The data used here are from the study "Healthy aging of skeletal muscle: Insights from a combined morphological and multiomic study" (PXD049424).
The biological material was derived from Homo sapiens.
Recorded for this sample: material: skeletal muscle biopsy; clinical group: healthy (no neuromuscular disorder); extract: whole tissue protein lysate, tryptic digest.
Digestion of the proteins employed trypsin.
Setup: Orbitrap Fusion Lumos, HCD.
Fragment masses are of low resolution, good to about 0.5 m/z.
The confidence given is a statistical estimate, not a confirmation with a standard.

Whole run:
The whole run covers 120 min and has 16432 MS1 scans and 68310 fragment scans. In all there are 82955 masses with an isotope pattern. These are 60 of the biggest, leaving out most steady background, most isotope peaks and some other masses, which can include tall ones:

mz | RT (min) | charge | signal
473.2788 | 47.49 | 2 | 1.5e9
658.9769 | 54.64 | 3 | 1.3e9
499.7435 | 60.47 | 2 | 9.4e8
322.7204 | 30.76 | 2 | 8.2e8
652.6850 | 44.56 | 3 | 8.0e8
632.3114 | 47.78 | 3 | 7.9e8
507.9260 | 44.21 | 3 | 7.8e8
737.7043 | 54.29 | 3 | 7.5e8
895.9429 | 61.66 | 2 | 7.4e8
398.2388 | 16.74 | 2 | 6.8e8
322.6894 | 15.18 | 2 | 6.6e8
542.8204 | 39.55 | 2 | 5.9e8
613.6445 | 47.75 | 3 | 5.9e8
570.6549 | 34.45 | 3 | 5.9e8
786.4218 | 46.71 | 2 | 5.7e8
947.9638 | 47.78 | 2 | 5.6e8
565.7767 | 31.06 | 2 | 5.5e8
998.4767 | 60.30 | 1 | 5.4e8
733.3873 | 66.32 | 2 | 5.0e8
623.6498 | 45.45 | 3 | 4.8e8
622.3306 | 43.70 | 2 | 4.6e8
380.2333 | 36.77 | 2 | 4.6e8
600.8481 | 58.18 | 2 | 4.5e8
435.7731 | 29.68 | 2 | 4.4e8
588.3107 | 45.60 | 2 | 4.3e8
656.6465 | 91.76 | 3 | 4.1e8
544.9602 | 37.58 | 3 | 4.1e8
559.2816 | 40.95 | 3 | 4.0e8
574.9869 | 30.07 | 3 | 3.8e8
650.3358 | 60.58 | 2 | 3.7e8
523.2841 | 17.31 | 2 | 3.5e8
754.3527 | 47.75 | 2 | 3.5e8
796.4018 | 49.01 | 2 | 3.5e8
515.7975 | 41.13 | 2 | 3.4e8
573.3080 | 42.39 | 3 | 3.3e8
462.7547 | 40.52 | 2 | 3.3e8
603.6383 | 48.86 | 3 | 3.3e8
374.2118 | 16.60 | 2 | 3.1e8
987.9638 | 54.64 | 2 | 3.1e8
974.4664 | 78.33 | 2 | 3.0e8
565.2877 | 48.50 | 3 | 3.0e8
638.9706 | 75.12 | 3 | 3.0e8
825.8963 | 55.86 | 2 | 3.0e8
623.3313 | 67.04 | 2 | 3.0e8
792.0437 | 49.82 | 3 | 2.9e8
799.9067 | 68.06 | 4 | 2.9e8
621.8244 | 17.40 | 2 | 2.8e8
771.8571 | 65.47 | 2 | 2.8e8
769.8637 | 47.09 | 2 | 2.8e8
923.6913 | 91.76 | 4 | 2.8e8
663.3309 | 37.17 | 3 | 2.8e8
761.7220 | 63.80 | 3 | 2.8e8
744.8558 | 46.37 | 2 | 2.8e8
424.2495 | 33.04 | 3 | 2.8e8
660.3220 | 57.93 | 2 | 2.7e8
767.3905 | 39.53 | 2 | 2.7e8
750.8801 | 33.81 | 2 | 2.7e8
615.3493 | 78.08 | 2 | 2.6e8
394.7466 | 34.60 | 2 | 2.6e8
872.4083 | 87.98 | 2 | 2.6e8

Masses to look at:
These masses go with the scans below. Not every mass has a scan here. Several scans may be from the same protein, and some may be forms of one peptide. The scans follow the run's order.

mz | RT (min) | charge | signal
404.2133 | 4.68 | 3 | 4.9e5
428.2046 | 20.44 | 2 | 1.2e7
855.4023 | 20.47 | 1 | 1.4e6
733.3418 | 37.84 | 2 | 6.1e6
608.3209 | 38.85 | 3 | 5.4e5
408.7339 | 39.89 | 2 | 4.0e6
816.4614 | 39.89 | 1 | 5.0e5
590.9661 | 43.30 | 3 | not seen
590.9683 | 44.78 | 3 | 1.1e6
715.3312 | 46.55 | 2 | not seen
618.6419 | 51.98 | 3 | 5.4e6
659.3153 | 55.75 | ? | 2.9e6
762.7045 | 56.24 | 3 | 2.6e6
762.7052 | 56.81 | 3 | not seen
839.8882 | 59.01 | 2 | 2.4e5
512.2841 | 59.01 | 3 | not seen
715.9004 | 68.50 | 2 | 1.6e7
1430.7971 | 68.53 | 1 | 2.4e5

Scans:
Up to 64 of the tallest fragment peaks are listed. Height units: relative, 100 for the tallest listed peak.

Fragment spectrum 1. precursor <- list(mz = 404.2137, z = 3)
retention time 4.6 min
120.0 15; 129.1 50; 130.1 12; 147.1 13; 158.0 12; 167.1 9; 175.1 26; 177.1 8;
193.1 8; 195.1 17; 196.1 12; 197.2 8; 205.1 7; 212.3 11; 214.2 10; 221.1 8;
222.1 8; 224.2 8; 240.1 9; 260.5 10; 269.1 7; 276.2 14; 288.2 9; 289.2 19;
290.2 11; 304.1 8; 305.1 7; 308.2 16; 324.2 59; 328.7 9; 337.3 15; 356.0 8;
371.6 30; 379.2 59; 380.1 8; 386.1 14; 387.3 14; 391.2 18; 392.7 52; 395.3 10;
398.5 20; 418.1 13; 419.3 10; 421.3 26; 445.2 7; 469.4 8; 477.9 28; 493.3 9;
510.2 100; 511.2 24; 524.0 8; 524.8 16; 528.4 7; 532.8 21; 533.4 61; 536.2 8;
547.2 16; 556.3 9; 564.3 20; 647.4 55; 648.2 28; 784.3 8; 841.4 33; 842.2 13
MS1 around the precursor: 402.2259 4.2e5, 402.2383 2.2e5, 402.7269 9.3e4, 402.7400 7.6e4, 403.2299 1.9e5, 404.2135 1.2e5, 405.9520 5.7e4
Annotation: 129.1 (b2^2), 175.1 (y1), 214.2 (b4^2), 240.1 (b2-NH3), 304.1 (y2-H2O), 324.2 (y5^2), 379.2 (y3), 380.1 (y3 M+1), 392.7 (y6^2), 398.5 (prec-H2O^3), 421.3 (y7^2), 445.2 (b8^2), 477.9 (y8^2), 510.2 (y4), 511.2 (y4 M+1), 564.3 (b5), 647.4 (y5), 648.2 (y5 M+1), 784.3 (y6), 841.4 (y7), 842.2 (y7 M+1)
Peptide: KQLGHHMGFR (confidence 99%)

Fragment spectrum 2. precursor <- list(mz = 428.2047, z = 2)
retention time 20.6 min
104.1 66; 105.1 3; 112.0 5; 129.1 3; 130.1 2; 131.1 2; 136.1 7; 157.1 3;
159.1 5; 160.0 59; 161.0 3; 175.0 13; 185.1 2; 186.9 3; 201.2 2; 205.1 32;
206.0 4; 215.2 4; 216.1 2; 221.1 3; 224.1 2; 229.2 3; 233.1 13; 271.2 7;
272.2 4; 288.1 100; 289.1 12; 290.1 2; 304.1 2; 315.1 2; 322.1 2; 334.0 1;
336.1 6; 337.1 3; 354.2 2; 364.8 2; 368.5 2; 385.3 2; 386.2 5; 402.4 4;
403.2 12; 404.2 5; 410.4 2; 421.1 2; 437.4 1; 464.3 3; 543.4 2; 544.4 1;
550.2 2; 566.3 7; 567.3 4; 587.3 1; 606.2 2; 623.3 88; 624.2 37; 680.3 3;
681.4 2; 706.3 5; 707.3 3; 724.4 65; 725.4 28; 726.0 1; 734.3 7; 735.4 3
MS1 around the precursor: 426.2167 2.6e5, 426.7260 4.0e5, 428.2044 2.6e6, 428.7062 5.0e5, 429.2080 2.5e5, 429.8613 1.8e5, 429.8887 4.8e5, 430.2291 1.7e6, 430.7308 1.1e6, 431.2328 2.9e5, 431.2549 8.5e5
Annotation: 136.1 (imm(Y)), 157.1 (y1-H2O), 175.0 (y1), 205.1 (a2), 233.1 (b2), 271.2 (y2-NH3), 288.1 (y2), 386.2 (y3-NH3), 403.2 (y3), 566.3 (y4), 623.3 (y5), 624.2 (y5 M+1), 706.3 (y6-H2O), 724.4 (y6), 725.4 (y6 M+1)
Peptide: MTGYDLR (confidence 99%)

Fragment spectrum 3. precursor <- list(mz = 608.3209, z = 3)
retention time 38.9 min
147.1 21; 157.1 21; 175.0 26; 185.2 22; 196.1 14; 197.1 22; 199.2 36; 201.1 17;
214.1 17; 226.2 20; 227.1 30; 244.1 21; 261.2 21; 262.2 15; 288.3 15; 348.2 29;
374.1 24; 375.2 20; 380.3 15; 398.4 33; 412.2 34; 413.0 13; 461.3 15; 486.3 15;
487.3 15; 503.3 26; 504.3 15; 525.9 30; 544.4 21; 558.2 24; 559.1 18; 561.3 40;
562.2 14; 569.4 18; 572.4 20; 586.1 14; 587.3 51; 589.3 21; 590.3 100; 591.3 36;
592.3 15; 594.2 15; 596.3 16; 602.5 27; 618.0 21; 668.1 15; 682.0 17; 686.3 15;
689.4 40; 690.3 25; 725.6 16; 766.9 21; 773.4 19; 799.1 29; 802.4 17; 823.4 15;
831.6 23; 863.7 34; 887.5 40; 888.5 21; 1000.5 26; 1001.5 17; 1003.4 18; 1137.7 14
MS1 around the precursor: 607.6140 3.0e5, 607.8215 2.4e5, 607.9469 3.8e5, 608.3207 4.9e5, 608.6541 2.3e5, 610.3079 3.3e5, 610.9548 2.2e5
Annotation: 147.1 (y1), 199.2 (a2), 227.1 (b2), 244.1 (y2-NH3 or b4^2), 261.2 (y2), 348.2 (y3), 374.1 (b3), 412.2 (b7^2), 461.3 (y4), 487.3 (b4), 525.9 (b9^2), 561.3 (b10^2), 569.4 (y10^2), 587.3 (a5), 589.3 (y5), 602.5 (prec-H2O^3), 618.0 (b11^2), 682.0 (b12^2), 686.3 (b6), 725.6 (y13^2), 773.4 (y7), 799.1 (y14^2), 823.4 (b7), 863.7 (y15^2), 887.5 (y8), 888.5 (y8 M+1), 1000.5 (y9), 1001.5 (y9 M+1), 1137.7 (y10)
Peptide: PEM(+15.99)LQAHINALQISNK (confidence 98%)

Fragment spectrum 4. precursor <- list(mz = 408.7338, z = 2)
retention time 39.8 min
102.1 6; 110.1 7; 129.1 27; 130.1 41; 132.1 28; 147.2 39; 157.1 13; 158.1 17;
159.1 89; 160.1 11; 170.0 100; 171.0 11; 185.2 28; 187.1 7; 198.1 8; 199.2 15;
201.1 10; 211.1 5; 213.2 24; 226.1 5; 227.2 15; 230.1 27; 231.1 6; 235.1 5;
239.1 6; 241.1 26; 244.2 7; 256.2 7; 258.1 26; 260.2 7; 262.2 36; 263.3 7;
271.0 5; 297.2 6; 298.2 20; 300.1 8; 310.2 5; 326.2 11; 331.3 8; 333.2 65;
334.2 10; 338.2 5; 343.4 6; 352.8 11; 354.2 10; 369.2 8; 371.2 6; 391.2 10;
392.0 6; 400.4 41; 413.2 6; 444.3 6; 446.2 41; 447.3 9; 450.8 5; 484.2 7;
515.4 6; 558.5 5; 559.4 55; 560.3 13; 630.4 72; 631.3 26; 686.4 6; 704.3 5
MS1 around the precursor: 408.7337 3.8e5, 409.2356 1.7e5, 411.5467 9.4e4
Annotation: 129.1 (y1-H2O), 130.1 (y1-NH3), 147.2 (y1), 230.1 (a2), 244.2 (y2-H2O), 258.1 (b2), 262.2 (y2), 333.2 (y3), 371.2 (b3), 446.2 (y4), 447.3 (y4 M+1), 484.2 (b4), 559.4 (y5), 560.3 (y5 M+1), 630.4 (y6), 631.3 (y6 M+1)
Peptide: WALIADK (confidence 99%)

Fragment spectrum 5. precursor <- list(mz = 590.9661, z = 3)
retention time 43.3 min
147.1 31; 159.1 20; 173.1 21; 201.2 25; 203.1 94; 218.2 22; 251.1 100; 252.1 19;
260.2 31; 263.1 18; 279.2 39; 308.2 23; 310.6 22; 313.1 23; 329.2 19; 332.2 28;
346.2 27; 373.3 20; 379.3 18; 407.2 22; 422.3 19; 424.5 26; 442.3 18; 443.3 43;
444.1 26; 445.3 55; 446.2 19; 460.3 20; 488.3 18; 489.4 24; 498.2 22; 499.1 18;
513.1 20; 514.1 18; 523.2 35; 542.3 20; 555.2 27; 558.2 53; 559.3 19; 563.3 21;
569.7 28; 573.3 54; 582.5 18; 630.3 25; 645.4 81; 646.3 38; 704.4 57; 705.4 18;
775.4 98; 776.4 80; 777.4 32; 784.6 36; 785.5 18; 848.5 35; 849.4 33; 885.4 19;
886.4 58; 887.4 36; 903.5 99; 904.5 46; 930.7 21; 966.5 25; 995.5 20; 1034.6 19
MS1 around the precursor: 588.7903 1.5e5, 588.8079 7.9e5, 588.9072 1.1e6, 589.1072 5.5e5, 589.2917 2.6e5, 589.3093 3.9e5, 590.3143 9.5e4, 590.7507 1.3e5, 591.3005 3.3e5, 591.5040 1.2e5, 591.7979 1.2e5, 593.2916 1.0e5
Annotation: 147.1 (y1), 201.2 (y2-NH3), 218.2 (y2), 308.2 (b3), 310.6 (b6^2), 329.2 (y3-NH3), 346.2 (y3), 422.3 (b4), 445.3 (y4), 446.2 (y4 M+1), 489.4 (b9-H2O^2), 498.2 (b9^2), 523.2 (b5), 558.2 (y5), 559.3 (y5 M+1), 645.4 (y6), 646.3 (y6 M+1), 776.4 (y7), 848.5 (b8), 995.5 (b9)
Peptide: GIHNTPLDM(+15.99)MSIVQAK (confidence 98%)

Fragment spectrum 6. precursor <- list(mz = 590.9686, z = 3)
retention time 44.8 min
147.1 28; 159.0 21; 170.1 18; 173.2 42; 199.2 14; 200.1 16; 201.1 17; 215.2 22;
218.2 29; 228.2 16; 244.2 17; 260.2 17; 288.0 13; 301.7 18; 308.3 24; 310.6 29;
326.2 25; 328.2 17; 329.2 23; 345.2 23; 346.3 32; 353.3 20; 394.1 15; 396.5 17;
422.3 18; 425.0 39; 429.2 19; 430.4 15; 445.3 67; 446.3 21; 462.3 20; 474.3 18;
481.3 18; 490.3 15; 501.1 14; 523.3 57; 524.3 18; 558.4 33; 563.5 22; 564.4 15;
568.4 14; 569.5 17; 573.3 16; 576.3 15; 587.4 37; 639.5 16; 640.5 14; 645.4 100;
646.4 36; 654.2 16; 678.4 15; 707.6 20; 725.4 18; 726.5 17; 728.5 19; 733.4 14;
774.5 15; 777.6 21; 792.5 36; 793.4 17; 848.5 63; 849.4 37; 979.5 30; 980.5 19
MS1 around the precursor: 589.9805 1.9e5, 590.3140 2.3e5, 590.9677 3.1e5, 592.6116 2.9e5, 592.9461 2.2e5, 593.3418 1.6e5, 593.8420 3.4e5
Same precursor as scan 5. A modification may sit on another residue here, which would move the fragments between the two sites. The peaks in common include scan 5's b5, b8, y1, y2, y3, y4, y5 and y6.
Annotation: 147.1 (y1), 218.2 (y2), 308.3 (b3), 328.2 (y3-H2O), 329.2 (y3-NH3), 346.3 (y3), 422.3 (b4), 425.0 (b8^2), 445.3 (y4), 446.3 (y4 M+1), 462.3 (y8^2), 490.3 (b9^2), 523.3 (b5), 524.3 (b5 M+1), 558.4 (y5), 576.3 (y10^2), 645.4 (y6), 646.4 (y6 M+1), 733.4 (b7), 774.5 (y7-H2O), 777.6 (b14^2), 792.5 (y7), 793.4 (y7 M+1), 848.5 (b8), 849.4 (b8 M+1), 979.5 (b9), 980.5 (b9 M+1)
Peptide: GIHNTPLDMM(+15.99)SIVQAK (confidence 99%)

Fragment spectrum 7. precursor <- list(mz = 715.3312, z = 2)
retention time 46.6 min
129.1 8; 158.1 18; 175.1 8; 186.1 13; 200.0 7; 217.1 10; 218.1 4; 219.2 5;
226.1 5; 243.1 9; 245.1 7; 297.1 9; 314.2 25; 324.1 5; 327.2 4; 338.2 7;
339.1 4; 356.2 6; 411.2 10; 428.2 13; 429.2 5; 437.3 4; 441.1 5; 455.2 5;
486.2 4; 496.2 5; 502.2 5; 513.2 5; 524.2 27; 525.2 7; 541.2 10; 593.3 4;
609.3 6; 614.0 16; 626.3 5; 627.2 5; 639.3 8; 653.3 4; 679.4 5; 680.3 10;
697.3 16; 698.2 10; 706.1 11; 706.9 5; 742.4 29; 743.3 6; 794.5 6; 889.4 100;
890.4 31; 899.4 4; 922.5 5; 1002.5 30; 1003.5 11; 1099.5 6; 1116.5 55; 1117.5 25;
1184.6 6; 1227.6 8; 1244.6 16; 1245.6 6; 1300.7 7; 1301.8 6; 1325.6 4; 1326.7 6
Annotation: 158.1 (a2 or y1-NH3), 175.1 (y1), 186.1 (b2), 297.1 (b3-NH3), 314.2 (b3), 338.2 (y2), 411.2 (b4-NH3), 428.2 (b4), 437.3 (y3), 524.2 (b5-NH3 or y4), 541.2 (b5), 614.0 (y10-H2O^2), 639.3 (y5), 706.1 (prec-H2O^2), 742.4 (y6), 743.3 (y6 M+1), 889.4 (y7), 890.4 (y7 M+1), 1002.5 (y8), 1003.5 (y8 M+1), 1099.5 (y9-NH3), 1116.5 (y9), 1117.5 (y9 M+1), 1244.6 (y10), 1245.6 (y10 M+1)
Peptide: NAQNIFCDSVYR (confidence 90%)

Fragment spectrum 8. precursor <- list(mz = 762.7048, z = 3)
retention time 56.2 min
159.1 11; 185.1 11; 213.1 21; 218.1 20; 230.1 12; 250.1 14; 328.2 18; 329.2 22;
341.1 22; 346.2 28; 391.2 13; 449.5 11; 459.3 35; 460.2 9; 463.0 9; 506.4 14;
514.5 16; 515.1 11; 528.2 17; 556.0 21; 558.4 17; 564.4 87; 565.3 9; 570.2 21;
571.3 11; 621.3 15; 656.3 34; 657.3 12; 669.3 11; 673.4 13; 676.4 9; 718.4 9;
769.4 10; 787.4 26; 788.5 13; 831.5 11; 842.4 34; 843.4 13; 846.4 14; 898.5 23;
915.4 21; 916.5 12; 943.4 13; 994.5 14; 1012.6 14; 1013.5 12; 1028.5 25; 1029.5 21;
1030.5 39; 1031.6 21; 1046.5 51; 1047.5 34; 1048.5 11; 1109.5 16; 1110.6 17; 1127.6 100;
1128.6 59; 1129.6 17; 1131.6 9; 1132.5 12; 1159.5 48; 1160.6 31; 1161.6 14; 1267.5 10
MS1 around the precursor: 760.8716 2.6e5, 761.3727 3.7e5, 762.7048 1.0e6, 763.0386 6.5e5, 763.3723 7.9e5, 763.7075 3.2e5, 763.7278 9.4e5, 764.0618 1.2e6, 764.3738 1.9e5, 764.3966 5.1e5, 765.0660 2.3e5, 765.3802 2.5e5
Annotation: 159.1 (imm(W)), 218.1 (y2), 250.1 (a2), 328.2 (y3-H2O), 346.2 (y3), 391.2 (b3), 459.3 (y4), 460.2 (y4 M+1), 528.2 (b4), 558.4 (y5), 564.4 (y10^2), 656.3 (b5), 657.3 (b5 M+1), 673.4 (y6), 787.4 (y7), 788.5 (y7 M+1), 842.4 (b6), 843.4 (b6 M+1), 898.5 (y8-NH3), 915.4 (y8 or a7), 943.4 (b7), 1028.5 (b8-H2O), 1030.5 (y9), 1031.6 (y9 M+1), 1046.5 (b8), 1047.5 (b8 M+1), 1127.6 (y10), 1128.6 (y10 M+1), 1159.5 (b9), 1160.6 (b9 M+1)
Peptide: NYLHQWTCLPDQNDVIQAK (confidence 90%)

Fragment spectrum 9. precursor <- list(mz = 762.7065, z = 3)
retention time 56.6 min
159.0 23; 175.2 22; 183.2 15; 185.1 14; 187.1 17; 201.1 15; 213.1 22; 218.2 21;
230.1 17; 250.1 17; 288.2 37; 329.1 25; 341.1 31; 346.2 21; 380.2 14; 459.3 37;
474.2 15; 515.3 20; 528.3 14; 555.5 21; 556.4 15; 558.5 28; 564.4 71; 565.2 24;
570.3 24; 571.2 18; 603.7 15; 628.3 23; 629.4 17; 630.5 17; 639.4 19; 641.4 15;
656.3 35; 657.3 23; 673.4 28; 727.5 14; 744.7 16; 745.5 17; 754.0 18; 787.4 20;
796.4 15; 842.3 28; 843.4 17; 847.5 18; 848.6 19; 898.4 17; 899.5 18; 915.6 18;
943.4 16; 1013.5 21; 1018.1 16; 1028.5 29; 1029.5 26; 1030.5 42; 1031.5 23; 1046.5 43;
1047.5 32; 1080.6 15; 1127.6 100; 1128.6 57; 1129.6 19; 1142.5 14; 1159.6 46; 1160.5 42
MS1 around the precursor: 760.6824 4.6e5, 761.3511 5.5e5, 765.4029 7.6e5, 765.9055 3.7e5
Same precursor as scan 8 and at about the same time. Shared peaks include scan 8's y3, y4, y5, y6, y7, y9, y10 and y10^2.
Annotation: 159.0 (imm(W)), 218.2 (y2), 250.1 (a2), 329.1 (b5^2 or y3-NH3), 346.2 (y3), 459.3 (y4), 528.3 (b4), 558.5 (y5), 564.4 (y10^2), 656.3 (b5), 673.4 (y6), 787.4 (y7), 915.6 (y8), 943.4 (b7), 1013.5 (y9-NH3), 1028.5 (b8-H2O), 1030.5 (y9), 1031.5 (y9 M+1), 1046.5 (b8), 1047.5 (b8 M+1), 1127.6 (y10), 1128.6 (y10 M+1), 1159.6 (b9), 1160.5 (b9 M+1)
Peptide: NYLHQWTCLPDQNDVIQAK (confidence 90%)

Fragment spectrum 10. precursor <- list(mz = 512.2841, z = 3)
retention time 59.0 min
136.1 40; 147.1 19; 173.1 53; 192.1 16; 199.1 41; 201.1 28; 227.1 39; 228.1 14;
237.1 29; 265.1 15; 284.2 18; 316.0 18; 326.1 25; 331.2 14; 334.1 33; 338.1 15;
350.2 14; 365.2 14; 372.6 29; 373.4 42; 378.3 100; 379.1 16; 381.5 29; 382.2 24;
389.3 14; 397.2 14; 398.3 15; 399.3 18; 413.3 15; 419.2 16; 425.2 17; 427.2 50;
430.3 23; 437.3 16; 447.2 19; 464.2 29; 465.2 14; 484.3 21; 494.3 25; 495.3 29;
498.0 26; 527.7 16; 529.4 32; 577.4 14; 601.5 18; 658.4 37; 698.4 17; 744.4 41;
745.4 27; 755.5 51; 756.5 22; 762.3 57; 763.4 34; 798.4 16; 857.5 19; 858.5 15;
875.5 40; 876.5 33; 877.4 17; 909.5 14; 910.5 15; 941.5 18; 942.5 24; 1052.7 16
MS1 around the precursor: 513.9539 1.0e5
Annotation: 136.1 (imm(Y)), 147.1 (y1), 201.1 (y2-NH3), 237.1 (a2), 265.1 (b2), 331.2 (y3), 334.1 (b3-H2O), 378.3 (y7^2), 413.3 (y4-NH3), 430.3 (y4), 437.3 (a4), 447.2 (b4-H2O), 529.4 (y5), 658.4 (y6), 755.5 (y7), 756.5 (y7 M+1)
Peptide: YTSIVDTPEVVLAK (confidence 99%)

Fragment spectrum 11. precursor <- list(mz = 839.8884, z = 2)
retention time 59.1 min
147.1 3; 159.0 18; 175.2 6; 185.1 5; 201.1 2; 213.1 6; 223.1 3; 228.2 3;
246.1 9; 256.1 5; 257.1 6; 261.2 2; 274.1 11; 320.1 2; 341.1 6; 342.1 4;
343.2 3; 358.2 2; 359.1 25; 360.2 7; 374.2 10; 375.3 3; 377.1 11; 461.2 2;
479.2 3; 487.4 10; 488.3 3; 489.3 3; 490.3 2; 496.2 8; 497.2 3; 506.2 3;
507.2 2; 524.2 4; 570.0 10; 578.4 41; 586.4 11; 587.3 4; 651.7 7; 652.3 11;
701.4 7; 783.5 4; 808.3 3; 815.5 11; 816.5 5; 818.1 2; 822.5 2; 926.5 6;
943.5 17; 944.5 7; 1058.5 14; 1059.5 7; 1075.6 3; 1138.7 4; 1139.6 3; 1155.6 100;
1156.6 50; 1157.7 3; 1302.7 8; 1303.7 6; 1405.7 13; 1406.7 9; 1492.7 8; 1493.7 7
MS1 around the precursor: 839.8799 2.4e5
Annotation: 175.2 (y1), 228.2 (y2-H2O), 246.1 (a2 or y2), 256.1 (b2-H2O), 257.1 (b2-NH3), 274.1 (b2), 359.1 (b3-H2O), 374.2 (y3), 375.3 (y3 M+1), 377.1 (b3), 487.4 (y4), 488.3 (y4 M+1), 496.2 (a4), 506.2 (b4-H2O), 524.2 (b4), 578.4 (y10^2), 586.4 (y5), 587.3 (y5 M+1), 652.3 (y11^2), 701.4 (y6), 815.5 (y7), 816.5 (y7 M+1), 926.5 (y8-NH3), 943.5 (y8), 944.5 (y8 M+1), 1058.5 (y9), 1059.5 (y9 M+1), 1138.7 (y10-NH3), 1139.6 (y10-NH3 M+1), 1155.6 (y10), 1156.6 (y10 M+1), 1302.7 (y11), 1303.7 (y11 M+1), 1405.7 (y12), 1406.7 (y12 M+1), 1492.7 (y13), 1493.7 (y13 M+1)
Peptide: WSCFPDQNDVIQAR (confidence 90%)

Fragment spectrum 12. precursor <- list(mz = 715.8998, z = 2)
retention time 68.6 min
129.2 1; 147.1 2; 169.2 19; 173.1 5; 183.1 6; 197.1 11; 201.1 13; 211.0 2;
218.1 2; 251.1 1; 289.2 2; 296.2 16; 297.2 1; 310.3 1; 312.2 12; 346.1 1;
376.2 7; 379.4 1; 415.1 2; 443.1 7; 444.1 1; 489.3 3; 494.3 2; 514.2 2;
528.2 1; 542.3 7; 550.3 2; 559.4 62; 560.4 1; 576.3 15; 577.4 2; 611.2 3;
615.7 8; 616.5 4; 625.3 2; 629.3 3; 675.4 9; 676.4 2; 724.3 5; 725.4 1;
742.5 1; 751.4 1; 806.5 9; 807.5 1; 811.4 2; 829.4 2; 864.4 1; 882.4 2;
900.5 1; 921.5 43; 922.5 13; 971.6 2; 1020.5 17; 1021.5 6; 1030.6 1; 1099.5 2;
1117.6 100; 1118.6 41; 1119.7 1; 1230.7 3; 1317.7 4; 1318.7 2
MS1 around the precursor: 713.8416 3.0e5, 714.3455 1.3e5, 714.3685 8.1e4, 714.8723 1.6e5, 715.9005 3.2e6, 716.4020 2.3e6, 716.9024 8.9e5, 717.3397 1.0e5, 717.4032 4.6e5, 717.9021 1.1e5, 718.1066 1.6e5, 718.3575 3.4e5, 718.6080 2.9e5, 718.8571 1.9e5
Annotation: 147.1 (y1), 173.1 (a2), 183.1 (b2-H2O), 201.1 (b2), 218.1 (y2), 289.2 (y3), 296.2 (b3-H2O), 376.2 (y4), 489.3 (y5), 559.4 (y11^2), 576.3 (y6), 577.4 (y6 M+1), 615.7 (y12^2), 625.3 (b6), 675.4 (y7), 676.4 (y7 M+1), 806.5 (y8), 807.5 (y8 M+1), 921.5 (y9), 922.5 (y9 M+1), 1020.5 (y10), 1021.5 (y10 M+1), 1117.6 (y11), 1118.6 (y11 M+1), 1230.7 (y12), 1317.7 (y13), 1318.7 (y13 M+1)
Peptide: ISIPVDMVSISAAK (confidence 99%)

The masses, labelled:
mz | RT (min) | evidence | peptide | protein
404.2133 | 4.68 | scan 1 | KQLGHHMGFR | NEB
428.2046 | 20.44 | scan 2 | MTGYDLR | NEB
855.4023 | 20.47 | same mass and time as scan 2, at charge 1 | MTGYDLR | NEB
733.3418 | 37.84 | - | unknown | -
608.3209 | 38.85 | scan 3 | PEM(+15.99)LQAHINALQISNK | NEB
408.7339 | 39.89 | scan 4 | WALIADK | NEB
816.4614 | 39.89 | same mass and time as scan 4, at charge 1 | WALIADK | NEB
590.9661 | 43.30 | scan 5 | GIHNTPLDM(+15.99)MSIVQAK | NEB
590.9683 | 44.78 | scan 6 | GIHNTPLDMM(+15.99)SIVQAK | NEB
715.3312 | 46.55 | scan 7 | NAQNIFCDSVYR | NEB
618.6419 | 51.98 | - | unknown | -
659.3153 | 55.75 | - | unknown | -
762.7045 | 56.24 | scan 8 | NYLHQWTCLPDQNDVIQAK | NEB
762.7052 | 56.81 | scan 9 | NYLHQWTCLPDQNDVIQAK | NEB
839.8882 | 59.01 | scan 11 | WSCFPDQNDVIQAR | NEB
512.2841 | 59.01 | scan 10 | YTSIVDTPEVVLAK | NEB
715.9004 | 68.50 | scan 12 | ISIPVDMVSISAAK | NEB
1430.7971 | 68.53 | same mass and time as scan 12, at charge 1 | ISIPVDMVSISAAK | NEB

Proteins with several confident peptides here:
- Scans 1, 2, 3, 4, 5, 6, 7, 8, 9, 10, 11 and 12: 10 peptides of Nebulin (NEB, P20929). These scans cover residues 4199-4214, 4258-4267, 4299-4314, 4327-4345, 4468-4474, 4544-4557, 4575-4588, 5596-5607, 5615-5628 and 5734-5740 of its 8525 residues.